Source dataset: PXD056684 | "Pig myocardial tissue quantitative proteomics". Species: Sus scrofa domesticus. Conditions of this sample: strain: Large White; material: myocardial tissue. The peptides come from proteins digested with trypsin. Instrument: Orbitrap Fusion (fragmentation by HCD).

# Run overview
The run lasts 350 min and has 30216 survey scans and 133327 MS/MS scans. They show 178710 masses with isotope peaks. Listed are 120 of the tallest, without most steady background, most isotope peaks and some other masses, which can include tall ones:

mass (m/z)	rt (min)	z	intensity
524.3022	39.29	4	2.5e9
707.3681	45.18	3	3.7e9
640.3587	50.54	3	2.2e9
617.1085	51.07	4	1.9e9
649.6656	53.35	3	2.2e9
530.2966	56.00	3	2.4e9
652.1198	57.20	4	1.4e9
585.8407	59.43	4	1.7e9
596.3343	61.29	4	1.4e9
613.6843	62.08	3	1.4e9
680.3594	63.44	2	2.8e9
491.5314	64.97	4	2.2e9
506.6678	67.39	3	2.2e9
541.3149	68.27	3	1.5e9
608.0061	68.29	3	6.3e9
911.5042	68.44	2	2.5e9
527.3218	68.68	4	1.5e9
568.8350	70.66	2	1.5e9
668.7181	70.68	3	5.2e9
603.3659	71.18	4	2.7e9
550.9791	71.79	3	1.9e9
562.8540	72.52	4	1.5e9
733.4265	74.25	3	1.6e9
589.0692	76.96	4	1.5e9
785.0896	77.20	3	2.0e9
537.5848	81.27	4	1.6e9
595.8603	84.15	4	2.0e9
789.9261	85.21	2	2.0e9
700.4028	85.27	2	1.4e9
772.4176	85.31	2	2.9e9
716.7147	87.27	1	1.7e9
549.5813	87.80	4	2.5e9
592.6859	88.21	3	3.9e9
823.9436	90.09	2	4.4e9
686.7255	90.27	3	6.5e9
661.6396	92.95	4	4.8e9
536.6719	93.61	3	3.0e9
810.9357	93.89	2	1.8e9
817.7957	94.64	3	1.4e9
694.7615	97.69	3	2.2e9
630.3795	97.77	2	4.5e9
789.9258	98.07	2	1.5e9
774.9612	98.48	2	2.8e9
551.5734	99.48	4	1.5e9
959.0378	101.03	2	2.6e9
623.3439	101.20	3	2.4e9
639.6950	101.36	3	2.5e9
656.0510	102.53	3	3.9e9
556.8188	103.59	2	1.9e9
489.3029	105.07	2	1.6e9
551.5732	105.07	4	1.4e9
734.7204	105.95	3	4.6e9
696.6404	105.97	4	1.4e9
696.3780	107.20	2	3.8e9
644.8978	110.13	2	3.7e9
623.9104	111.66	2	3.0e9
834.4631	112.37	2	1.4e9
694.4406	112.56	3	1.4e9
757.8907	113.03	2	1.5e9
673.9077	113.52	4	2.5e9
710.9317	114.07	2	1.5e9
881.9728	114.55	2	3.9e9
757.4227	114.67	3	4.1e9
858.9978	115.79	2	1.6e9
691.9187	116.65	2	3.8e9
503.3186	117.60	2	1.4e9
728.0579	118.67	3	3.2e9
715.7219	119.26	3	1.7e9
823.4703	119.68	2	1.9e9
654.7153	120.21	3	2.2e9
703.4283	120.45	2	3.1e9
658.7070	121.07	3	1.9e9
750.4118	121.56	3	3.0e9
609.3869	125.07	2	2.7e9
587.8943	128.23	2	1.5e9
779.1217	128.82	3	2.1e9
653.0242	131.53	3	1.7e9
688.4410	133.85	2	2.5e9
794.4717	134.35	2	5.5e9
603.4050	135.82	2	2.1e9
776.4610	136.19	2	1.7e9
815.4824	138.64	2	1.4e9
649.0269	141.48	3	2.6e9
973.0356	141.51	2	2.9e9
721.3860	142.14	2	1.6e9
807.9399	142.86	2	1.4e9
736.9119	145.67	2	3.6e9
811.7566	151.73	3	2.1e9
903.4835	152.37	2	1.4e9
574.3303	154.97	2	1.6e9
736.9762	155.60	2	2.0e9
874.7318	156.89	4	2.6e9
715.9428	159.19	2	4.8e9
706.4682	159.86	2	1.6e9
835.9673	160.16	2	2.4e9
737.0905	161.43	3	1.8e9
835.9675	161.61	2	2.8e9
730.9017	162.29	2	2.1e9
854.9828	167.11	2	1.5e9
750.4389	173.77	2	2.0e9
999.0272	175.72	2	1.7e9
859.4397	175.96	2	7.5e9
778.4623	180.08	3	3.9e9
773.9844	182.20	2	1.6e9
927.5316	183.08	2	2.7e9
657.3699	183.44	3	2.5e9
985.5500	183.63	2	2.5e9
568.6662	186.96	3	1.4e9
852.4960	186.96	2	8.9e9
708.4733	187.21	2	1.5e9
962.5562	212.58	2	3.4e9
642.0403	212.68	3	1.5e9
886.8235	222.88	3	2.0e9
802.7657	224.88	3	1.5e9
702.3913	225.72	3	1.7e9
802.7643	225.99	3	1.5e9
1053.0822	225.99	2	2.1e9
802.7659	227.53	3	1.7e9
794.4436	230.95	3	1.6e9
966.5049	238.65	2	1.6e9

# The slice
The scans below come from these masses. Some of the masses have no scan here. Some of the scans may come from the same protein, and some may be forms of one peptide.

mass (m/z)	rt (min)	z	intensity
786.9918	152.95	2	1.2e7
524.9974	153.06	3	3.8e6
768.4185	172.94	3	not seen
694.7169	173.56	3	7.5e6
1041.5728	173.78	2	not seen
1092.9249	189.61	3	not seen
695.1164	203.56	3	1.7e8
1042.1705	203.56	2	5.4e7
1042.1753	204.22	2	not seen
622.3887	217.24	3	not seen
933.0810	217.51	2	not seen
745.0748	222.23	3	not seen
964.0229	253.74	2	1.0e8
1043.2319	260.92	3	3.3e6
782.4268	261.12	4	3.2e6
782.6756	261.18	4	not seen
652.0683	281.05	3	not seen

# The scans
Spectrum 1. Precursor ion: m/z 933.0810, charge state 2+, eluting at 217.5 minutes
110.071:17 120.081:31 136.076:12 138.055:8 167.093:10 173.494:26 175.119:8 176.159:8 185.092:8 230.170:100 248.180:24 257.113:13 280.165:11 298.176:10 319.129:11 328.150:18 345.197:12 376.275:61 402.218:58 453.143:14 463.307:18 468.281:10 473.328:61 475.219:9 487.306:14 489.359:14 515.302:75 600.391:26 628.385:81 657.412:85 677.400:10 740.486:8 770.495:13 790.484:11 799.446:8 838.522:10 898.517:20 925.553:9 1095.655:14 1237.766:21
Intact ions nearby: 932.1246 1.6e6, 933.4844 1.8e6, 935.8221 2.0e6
Peaks accounted for: 376.275 [y1 +K[TMT6plex]], 473.328 [y2 +P], 657.412 [y4 +PS], 770.495 [y5 +L], 1237.766 [y10], 402.218 [b2 +[TMT6plex]-GD], 515.302 [b3 +L], 628.385 [b4 +I], 838.522 [b6 +PL], 925.553 [b7 +S], 1095.655 [b9 +VA], 487.306 [a3], 600.391 [a4], 185.092 [int. PS], 280.165 [int. PLS-H2O], 298.176 [int. PLS], 468.281 [int. PLSVA], 230.170 [cleaved tag]
Top hit: [TMT6plex]-GDLIPLSVALPSPK[TMT6plex]
Match confidence: high, 99%
Source protein: Nascent polypeptide associated complex subunit alpha (A0A8D2C507)

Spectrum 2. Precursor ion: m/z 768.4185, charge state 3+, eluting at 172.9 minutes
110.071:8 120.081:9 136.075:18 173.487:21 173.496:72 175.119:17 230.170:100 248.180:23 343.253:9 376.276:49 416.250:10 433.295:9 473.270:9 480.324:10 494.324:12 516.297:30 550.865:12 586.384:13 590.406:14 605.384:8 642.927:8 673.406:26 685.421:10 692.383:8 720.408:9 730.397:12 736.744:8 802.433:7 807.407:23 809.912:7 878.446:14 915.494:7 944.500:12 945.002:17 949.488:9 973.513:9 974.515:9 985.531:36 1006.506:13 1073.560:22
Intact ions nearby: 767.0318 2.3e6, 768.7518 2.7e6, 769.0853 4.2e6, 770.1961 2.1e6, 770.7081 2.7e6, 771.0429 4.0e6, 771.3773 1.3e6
Peaks accounted for: 376.276 [y1 +K[TMT6plex]], 673.406 [y4 +PAE], 516.297 [y7^2 +MAR], 809.912 [y13^2], 944.500 [y16^2 +GLV], 416.250 [b1 +[TMT6plex]-W], 473.270 [b2 +G], 685.421 [b4 +LV], 973.513 [b7 +C[Carbamidomethyl]AG], 807.407 [b13-NH3^2], 230.170 [cleaved tag], 945.002 [y16^2 M+1], 974.515 [b7 M+1]
Top hit: [TMT6plex]-WGLVC[Carbamidomethyl]AGLADMARPAEK[TMT6plex]
Match confidence: fairly high, 90%
Source protein: Mitochondrial pyruvate carrier (MPC2, A0A8D0Z006)

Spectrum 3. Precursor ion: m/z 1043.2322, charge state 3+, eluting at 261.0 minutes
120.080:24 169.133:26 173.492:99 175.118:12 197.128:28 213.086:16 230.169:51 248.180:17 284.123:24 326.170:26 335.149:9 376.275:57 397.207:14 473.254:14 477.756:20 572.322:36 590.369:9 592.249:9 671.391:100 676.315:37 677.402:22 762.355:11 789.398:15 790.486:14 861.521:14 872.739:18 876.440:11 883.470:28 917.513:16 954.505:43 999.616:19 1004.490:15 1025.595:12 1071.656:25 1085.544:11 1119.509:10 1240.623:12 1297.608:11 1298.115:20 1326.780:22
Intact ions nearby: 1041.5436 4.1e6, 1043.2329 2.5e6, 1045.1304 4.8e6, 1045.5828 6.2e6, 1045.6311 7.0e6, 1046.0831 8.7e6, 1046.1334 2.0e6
Peaks accounted for: 376.275 [y1 +K[TMT6plex]], 590.369 [y3 +VD], 677.402 [y4 +S], 790.486 [y5 +L], 861.521 [y6 +A], 1071.656 [y8 +PL], 1326.780 [y11 +PAS], 473.254 [b2 +[TMT6plex]-NE], 572.322 [b3 +V], 671.391 [b4 +V], 883.470 [b6 +PD], 954.505 [b7 +A], 1085.544 [b8 +M], 169.133 [int. VP-CO], 197.128 [int. VP], 213.086 [int. PD], 284.123 [int. PDA], 326.170 [int. PVE], 397.207 [int. PVEA], 120.080 [imm(F)], 230.169 [cleaved tag]
Top hit: [TMT6plex]-NEVVPDAMATFPVEAPASPLALSVDK[TMT6plex] with an M+1 precursor
Match confidence: high, 99%
Source protein: Nascent polypeptide associated complex subunit alpha (A0A8D2C507)

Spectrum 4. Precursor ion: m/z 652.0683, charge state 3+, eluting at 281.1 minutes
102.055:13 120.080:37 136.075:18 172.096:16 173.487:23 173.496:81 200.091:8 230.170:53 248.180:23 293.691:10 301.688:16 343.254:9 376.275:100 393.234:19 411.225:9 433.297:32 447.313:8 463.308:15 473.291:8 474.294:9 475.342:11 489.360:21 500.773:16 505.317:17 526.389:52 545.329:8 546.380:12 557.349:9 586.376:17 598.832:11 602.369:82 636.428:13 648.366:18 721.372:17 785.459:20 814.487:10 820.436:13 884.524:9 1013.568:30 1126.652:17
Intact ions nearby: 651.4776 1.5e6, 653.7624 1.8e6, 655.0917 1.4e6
Peaks accounted for: 376.275 [y1 +K[TMT6plex]], 505.317 [y2 +E], 602.369 [y3 +P], 301.688 [y3^2], 557.349 [b3 +[TMT6plex]-VLD], 785.459 [b4 +K[Succinyl]], 393.234 [b4^2], 884.524 [b5 +V], 1013.568 [b6 +E], 1126.652 [b7 +L], 102.055 [imm(E)], 230.170 [cleaved tag]
Top hit: [TMT6plex]-VLDK[Succinyl]VELLLPEK[TMT6plex]
Match confidence: fairly high, 90%
Source protein: Mitochondrial pyruvate carrier (MPC2, A0A8D0Z006)

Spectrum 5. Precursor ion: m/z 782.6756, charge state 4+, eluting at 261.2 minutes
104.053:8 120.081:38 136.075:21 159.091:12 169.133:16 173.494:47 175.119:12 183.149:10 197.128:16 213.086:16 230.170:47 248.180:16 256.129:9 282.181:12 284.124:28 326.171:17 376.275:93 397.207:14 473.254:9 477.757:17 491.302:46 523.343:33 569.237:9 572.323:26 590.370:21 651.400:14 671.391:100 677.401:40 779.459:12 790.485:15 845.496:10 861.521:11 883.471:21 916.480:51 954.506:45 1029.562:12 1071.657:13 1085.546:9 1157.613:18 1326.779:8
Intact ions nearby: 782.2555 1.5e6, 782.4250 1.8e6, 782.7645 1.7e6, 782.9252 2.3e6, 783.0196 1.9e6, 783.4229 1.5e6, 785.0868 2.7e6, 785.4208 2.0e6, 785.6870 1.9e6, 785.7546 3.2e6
Peaks accounted for: 376.275 [y1 +K[TMT6plex]], 491.302 [y2 +D], 590.370 [y3 +V], 677.401 [y4 +S], 790.485 [y5 +L], 861.521 [y6 +A], 1071.657 [y8 +PL], 1326.779 [y11 +PAS], 473.254 [b2 +[TMT6plex]-NE], 572.323 [b3 +V], 671.391 [b4 +V], 883.471 [b6 +PD], 954.506 [b7 +A], 1085.546 [b8 +M], 169.133 [int. VP-CO], 197.128 [int. VP], 213.086 [int. PD], 256.129 [int. PAS], 282.181 [int. PLA], 284.124 [int. PDA], 326.171 [int. PVE], 397.207 [int. PVEA], 104.053 [imm(M)], 120.081 [imm(F)], 230.170 [cleaved tag]
Top hit: [TMT6plex]-NEVVPDAMATFPVEAPASPLALSVDK[TMT6plex] with an M+1 precursor
Match confidence: high, 99%
Source protein: Nascent polypeptide associated complex subunit alpha (A0A8D2C507)

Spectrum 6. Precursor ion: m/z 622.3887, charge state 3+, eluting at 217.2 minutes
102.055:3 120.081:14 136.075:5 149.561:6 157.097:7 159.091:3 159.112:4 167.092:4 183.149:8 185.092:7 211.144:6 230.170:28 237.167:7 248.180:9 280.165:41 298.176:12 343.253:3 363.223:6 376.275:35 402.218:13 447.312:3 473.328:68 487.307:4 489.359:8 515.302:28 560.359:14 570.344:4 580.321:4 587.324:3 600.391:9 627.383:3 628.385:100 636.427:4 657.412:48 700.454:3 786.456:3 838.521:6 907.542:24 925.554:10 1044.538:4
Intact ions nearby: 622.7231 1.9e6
The same neutral mass as scan 1, at another charge and at about the same time. Recurring here: scan 1's b2, b3, b4, b6, b7, y1, y2 and y4.
Peaks accounted for: 376.275 [y1 +K[TMT6plex]], 473.328 [y2 +P], 237.167 [y2^2], 560.359 [y3 +S], 657.412 [y4 +P], 402.218 [b2 +[TMT6plex]-GD], 515.302 [b3 +L], 628.385 [b4 +I], 838.521 [b6 +PL], 925.554 [b7 +S], 907.542 [b7-H2O], 487.307 [a3], 600.391 [a4], 157.097 [int. PS-CO], 183.149 [int. IP-CO], 185.092 [int. PS], 211.144 [int. IP], 280.165 [int. PLS-H2O], 298.176 [int. PLS], 230.170 [cleaved tag]
Top hit: [TMT6plex]-GDLIPLSVALPSPK[TMT6plex]
Match confidence: high, 99%
Source protein: Nascent polypeptide associated complex subunit alpha (A0A8D2C507)

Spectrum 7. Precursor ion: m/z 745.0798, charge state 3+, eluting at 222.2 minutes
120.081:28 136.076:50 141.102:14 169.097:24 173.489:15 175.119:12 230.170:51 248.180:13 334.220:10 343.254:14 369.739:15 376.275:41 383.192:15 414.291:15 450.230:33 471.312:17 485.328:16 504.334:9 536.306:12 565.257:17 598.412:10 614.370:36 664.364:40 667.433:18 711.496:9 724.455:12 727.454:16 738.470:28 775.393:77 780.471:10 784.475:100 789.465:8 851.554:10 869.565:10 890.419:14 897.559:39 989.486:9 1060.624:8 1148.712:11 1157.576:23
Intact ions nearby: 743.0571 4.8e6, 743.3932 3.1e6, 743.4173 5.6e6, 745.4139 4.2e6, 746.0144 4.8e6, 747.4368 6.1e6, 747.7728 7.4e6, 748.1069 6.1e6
Peaks accounted for: 376.275 [y1 +K[TMT6plex]], 536.306 [y2 +C[Carbamidomethyl]], 664.364 [y4 +GA], 343.254 [b1 +[TMT6plex]-L], 471.312 [b2 +Q], 667.433 [b4 +PV], 738.470 [b5 +A], 851.554 [b6 +L], 775.393 [y12-NH3^2], 230.170 [cleaved tag]
Top hit: [TMT6plex]-LQPVALSC[Carbamidomethyl]MLNIGAC[Carbamidomethyl]K[TMT6plex]
Match confidence: high, 99%
Source protein: Peptidyl-prolyl cis-trans isomerase D (PPID, A0A4X1TWD6)
Likely co-fragmented peptide: [TMT6plex]-LAALLPLGPGALR, 2+, precursor 745.98. Ions: 175.119 [y1], 414.291 [b2], 485.328 [b3], 598.412 [b4], 711.496 [b5], 780.471 [y8], 1148.712 [y12]

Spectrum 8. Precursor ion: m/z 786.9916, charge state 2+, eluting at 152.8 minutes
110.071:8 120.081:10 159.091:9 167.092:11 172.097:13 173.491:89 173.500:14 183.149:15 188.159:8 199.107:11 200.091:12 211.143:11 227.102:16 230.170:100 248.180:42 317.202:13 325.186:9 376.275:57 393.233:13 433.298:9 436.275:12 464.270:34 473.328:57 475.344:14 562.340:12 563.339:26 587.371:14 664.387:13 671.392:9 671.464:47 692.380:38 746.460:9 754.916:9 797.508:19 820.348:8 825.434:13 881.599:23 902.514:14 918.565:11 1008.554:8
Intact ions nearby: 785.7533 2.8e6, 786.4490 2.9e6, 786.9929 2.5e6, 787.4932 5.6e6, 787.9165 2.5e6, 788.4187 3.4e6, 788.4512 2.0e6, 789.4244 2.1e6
Peaks accounted for: 376.275 [y1 +K[TMT6plex]], 475.344 [y2 +V], 671.464 [y4 +PV], 881.599 [y6 +PL], 317.202 [b1 +[TMT6plex]-S], 464.270 [b2 +F], 563.339 [b3 +V], 692.380 [b4 +E], 902.514 [b6 +PL], 436.275 [a2], 664.387 [a4], 120.081 [imm(F)], 230.170 [cleaved tag]
Top hit: [TMT6plex]-SFVEPLPVVK[TMT6plex]
Match confidence: high, 99%
Source protein: Nascent polypeptide associated complex subunit alpha (A0A8D2C507)

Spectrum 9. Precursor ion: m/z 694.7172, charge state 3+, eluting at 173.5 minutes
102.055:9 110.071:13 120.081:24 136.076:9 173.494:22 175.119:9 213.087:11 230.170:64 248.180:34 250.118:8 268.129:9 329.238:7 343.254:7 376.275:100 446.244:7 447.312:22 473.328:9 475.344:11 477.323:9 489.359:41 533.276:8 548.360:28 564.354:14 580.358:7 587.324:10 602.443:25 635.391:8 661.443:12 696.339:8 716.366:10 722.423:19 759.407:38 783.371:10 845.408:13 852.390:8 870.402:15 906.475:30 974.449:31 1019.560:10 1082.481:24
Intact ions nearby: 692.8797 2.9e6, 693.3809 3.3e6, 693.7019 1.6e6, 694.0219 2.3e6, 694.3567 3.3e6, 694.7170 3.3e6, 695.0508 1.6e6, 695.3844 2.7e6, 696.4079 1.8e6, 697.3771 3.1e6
Peaks accounted for: 376.275 [y1 +K[TMT6plex]], 489.359 [y2 +L], 602.443 [y3 +L], 446.244 [b2 +[TMT6plex]-TD], 533.276 [b3 +S], 696.339 [b4 +Y], 783.371 [b5 +S], 870.402 [b6 +S], 1082.481 [b8 +PD], 852.390 [b6-H2O], 136.076 [imm(Y)], 230.170 [cleaved tag]
Top hit: [TMT6plex]-TDSYSSPDPTSLLLK[TMT6plex]
Match confidence: high, 99%
Source protein: Nascent polypeptide associated complex subunit alpha (A0A8D2C507)
Likely co-fragmented peptide: [TMT6plex]-LEDEEEMNAELTAK[TMT6plex], 3+, precursor 694.02. Ions: 447.312 [y2], 548.360 [y3], 587.324 [b3], 661.443 [y4], 716.366 [b4], 845.408 [b5], 974.449 [b6]

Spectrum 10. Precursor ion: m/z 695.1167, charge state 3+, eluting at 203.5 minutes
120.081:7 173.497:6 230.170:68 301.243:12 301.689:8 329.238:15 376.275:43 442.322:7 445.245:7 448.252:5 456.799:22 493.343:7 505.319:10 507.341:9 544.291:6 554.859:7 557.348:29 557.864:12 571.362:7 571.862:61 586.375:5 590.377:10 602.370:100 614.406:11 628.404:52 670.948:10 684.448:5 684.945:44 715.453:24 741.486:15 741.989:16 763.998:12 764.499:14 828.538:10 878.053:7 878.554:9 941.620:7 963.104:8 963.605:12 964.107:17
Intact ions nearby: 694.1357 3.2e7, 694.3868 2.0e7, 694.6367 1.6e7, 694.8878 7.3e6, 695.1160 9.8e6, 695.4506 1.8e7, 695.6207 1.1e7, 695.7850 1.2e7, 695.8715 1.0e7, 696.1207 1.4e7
Compared with scan 4, the neutral mass is about 129.15 Da heavier. The peaks in common include scan 4's b3, y1, y2, y3 and y3^2.
Peaks accounted for: 376.275 [y1 +K[TMT6plex]], 505.319 [y2 +E], 602.370 [y3 +P], 301.689 [y3^2], 715.453 [y4 +L], 828.538 [y5 +L], 941.620 [y6 +L], 763.998 [y9^2 +K[TMT6plex]VE], 878.053 [y11^2 +LD], 329.238 [b1 +[TMT6plex]-V], 442.322 [b2 +L], 557.348 [b3 +D], 507.341 [b5^2 +K[TMT6plex]V], 571.862 [b6^2 +E], 628.404 [b7^2 +L], 684.945 [b8^2 +L], 741.486 [b9^2 +L], 301.243 [a1], 586.375 [int. LDK[TMT6plex]], 230.170 [cleaved tag], 741.989 [b9^2 M+1], 764.499 [y9^2 M+1], 878.554 [y11^2 M+1]
Top hit: [TMT6plex]-VLDK[TMT6plex]VELLLPEK[TMT6plex]
Match confidence: high, 99%
Source protein: Mitochondrial pyruvate carrier (MPC2, A0A8D0Z006)

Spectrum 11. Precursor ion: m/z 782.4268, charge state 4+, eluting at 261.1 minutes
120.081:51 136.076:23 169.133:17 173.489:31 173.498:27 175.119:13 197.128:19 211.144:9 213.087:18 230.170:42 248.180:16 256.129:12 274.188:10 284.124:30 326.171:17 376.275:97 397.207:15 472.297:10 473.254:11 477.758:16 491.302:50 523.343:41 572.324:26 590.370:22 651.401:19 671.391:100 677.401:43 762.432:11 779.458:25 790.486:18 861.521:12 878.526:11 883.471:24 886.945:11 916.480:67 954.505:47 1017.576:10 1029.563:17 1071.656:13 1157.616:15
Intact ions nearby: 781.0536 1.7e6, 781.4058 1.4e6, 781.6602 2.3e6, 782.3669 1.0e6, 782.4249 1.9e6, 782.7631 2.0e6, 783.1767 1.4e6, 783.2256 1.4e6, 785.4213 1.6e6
Peaks accounted for: 376.275 [y1 +K[TMT6plex]], 491.302 [y2 +D], 590.370 [y3 +V], 677.401 [y4 +S], 790.486 [y5 +L], 861.521 [y6 +A], 1071.656 [y8 +PL], 473.254 [b2 +[TMT6plex]-NE], 572.324 [b3 +V], 671.391 [b4 +V], 883.471 [b6 +PD], 954.505 [b7 +A], 169.133 [int. VP-CO], 197.128 [int. VP], 211.144 [int. PL], 213.087 [int. PD], 256.129 [int. PAS], 284.124 [int. PDA], 326.171 [int. PVE], 397.207 [int. PVEA], 120.081 [imm(F)], 230.170 [cleaved tag]
Top hit: [TMT6plex]-NEVVPDAMATFPVEAPASPLALSVDK[TMT6plex]
Match confidence: fairly high, 90%
Source protein: Nascent polypeptide associated complex subunit alpha (A0A8D2C507)

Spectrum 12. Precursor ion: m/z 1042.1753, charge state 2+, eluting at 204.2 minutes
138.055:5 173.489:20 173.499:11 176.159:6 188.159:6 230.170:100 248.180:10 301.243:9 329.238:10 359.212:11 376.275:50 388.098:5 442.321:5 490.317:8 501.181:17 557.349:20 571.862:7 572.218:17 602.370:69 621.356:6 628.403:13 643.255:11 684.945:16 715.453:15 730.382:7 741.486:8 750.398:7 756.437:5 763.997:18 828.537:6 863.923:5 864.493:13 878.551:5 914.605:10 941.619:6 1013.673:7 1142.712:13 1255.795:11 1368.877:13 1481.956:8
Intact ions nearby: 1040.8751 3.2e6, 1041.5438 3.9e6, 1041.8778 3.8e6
Same neutral mass as scan 10, in a different charge state. Recurring here: that scan's b8^2, b9^2, y1, y3, y4, y5, y6 and y9^2.
Peaks accounted for: 376.275 [y1 +K[TMT6plex]], 602.370 [y3 +PE], 715.453 [y4 +L], 828.537 [y5 +L], 941.619 [y6 +L], 763.997 [y9^2 +K[TMT6plex]VE], 329.238 [b1 +[TMT6plex]-V], 442.321 [b2 +L], 557.349 [b3 +D], 914.605 [b4 +K[TMT6plex]], 1013.673 [b5 +V], 1142.712 [b6 +E], 571.862 [b6^2], 1255.795 [b7 +L], 628.403 [b7^2], 1368.877 [b8 +L], 684.945 [b8^2], 1481.956 [b9 +L], 741.486 [b9^2], 301.243 [a1], 230.170 [cleaved tag]
Top hit: [TMT6plex]-VLDK[TMT6plex]VELLLPEK[TMT6plex]
Match confidence: high, 99%
Source protein: Mitochondrial pyruvate carrier (MPC2, A0A8D0Z006)

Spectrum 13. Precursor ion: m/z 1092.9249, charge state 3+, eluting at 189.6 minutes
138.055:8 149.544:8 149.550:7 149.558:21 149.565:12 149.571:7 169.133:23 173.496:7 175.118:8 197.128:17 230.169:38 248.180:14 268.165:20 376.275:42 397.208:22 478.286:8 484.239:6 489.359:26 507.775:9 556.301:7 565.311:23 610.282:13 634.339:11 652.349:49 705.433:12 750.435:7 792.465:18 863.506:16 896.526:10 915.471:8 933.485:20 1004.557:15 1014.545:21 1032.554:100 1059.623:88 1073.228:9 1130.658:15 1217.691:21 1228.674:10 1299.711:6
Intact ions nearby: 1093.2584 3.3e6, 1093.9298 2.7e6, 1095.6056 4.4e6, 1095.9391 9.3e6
Peaks accounted for: 376.275 [y1 +K[TMT6plex]], 489.359 [y2 +L], 705.433 [y4 +SE], 792.465 [y5 +S], 863.506 [y6 +A], 1059.623 [y8 +PV], 1130.658 [y9 +A], 1217.691 [y10 +S], 478.286 [b2 +[TMT6plex]-TF], 652.349 [b4 +SS], 933.485 [b7 +PPS], 1032.554 [b8 +V], 1228.674 [b10 +PV], 1299.711 [b11 +A], 634.339 [b4-H2O], 915.471 [b7-H2O], 1014.545 [b8-H2O], 1004.557 [a8], 169.133 [int. VP-CO], 197.128 [int. VP], 268.165 [int. PVA], 397.208 [int. PVAE], 484.239 [int. PVAES], 230.169 [cleaved tag]
Top hit: [TMT6plex]-TFSSPPSVPVAESGSVTSLSAPVASSELK[TMT6plex]
Match confidence: high, 99%
Source protein: Nascent polypeptide associated complex subunit alpha (A0A8D2C507)

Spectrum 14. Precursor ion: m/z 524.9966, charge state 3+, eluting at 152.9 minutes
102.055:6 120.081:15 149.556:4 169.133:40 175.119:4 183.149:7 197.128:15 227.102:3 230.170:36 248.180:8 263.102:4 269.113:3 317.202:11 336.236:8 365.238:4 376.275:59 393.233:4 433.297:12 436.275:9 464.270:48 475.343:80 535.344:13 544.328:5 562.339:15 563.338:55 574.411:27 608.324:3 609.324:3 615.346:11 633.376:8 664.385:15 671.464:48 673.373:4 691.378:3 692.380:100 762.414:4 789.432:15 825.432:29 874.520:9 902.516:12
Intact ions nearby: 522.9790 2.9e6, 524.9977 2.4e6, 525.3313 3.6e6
Same neutral mass as scan 8, at another charge and at about the same time. Shared peaks include that scan's b1, b2, b3, b4, b6, y1, y2 and y4.
Peaks accounted for: 376.275 [y1 +K[TMT6plex]], 475.343 [y2 +V], 574.411 [y3 +V], 671.464 [y4 +P], 336.236 [y4^2], 317.202 [b1 +[TMT6plex]-S], 464.270 [b2 +F], 563.338 [b3 +V], 692.380 [b4 +E], 789.432 [b5 +P], 902.516 [b6 +L], 436.275 [a2], 535.344 [a3], 664.385 [a4], 874.520 [a6], 169.133 [int. PV-CO], 197.128 [int. PV], 227.102 [int. EP], 102.055 [imm(E)], 120.081 [imm(F)], 230.170 [cleaved tag]
Top hit: [TMT6plex]-SFVEPLPVVK[TMT6plex]
Match confidence: high, 99%
Source protein: Nascent polypeptide associated complex subunit alpha (A0A8D2C507)

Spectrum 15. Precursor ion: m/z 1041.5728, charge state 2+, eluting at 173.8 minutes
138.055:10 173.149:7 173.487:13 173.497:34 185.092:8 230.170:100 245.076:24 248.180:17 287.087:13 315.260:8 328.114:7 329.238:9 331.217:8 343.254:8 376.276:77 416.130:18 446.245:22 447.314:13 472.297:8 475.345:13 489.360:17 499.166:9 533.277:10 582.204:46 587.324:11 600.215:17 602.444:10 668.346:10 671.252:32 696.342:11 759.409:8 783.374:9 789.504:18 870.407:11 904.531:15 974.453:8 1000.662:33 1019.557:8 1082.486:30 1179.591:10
Same neutral mass as scan 9, in a different charge state and at about the same time. Recurring here: that scan's b3, b4, b5, b6, b8, y1, y2 and y3.
Peaks accounted for: 376.276 [y1 +K[TMT6plex]], 489.360 [y2 +L], 602.444 [y3 +L], 1000.662 [y7], 331.217 [b1 +[TMT6plex]-T], 446.245 [b2 +D], 533.277 [b3 +S], 696.342 [b4 +Y], 783.374 [b5 +S], 870.407 [b6 +S], 1082.486 [b8 +PD], 668.346 [a4], 230.170 [cleaved tag]
Top hit: [TMT6plex]-TDSYSSPDPTSLLLK[TMT6plex]
Match confidence: high, 99%
Source protein: Nascent polypeptide associated complex subunit alpha (A0A8D2C507)

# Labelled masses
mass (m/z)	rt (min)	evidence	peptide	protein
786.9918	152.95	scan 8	[TMT6plex]-SFVEPLPVVK[TMT6plex]	Nascent polypeptide associated complex subunit alpha (A0A8D2C507)
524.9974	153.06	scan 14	[TMT6plex]-SFVEPLPVVK[TMT6plex]	Nascent polypeptide associated complex subunit alpha (A0A8D2C507)
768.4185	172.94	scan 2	[TMT6plex]-WGLVC[Carbamidomethyl]AGLADMARPAEK[TMT6plex]	MPC2
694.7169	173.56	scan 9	[TMT6plex]-TDSYSSPDPTSLLLK[TMT6plex]	Nascent polypeptide associated complex subunit alpha (A0A8D2C507)
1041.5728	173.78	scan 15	[TMT6plex]-TDSYSSPDPTSLLLK[TMT6plex]	Nascent polypeptide associated complex subunit alpha (A0A8D2C507)
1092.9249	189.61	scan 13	[TMT6plex]-TFSSPPSVPVAESGSVTSLSAPVASSELK[TMT6plex]	Nascent polypeptide associated complex subunit alpha (A0A8D2C507)
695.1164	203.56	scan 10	[TMT6plex]-VLDK[TMT6plex]VELLLPEK[TMT6plex]	MPC2
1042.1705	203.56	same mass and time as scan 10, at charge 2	[TMT6plex]-VLDK[TMT6plex]VELLLPEK[TMT6plex]	MPC2
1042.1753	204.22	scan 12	[TMT6plex]-VLDK[TMT6plex]VELLLPEK[TMT6plex]	MPC2
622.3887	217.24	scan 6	[TMT6plex]-GDLIPLSVALPSPK[TMT6plex]	Nascent polypeptide associated complex subunit alpha (A0A8D2C507)
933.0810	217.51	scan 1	[TMT6plex]-GDLIPLSVALPSPK[TMT6plex]	Nascent polypeptide associated complex subunit alpha (A0A8D2C507)
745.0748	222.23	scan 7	[TMT6plex]-LQPVALSC[Carbamidomethyl]MLNIGAC[Carbamidomethyl]K[TMT6plex]	PPID
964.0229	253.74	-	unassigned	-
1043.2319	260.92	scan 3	[TMT6plex]-NEVVPDAMATFPVEAPASPLALSVDK[TMT6plex] with an M+1 precursor	Nascent polypeptide associated complex subunit alpha (A0A8D2C507)
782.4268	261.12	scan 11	[TMT6plex]-NEVVPDAMATFPVEAPASPLALSVDK[TMT6plex]	Nascent polypeptide associated complex subunit alpha (A0A8D2C507)
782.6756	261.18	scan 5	[TMT6plex]-NEVVPDAMATFPVEAPASPLALSVDK[TMT6plex] with an M+1 precursor	Nascent polypeptide associated complex subunit alpha (A0A8D2C507)
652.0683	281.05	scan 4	[TMT6plex]-VLDK[Succinyl]VELLLPEK[TMT6plex]	MPC2

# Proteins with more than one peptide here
- Scans 1, 3, 5, 6, 8, 9, 11, 13, 14 and 15: 5 peptides of Nascent polypeptide associated complex subunit alpha (A0A8D2C507). These scans cover residues 154-182, 354-379, 558-567, 587-601 and 1434-1447 of its 1953 residues.
- Scans 2, 4, 10 and 12: 2 peptides of Mitochondrial pyruvate carrier (MPC2, A0A8D0Z006). These scans cover residues 16-27 and 50-66 of its 154 residues.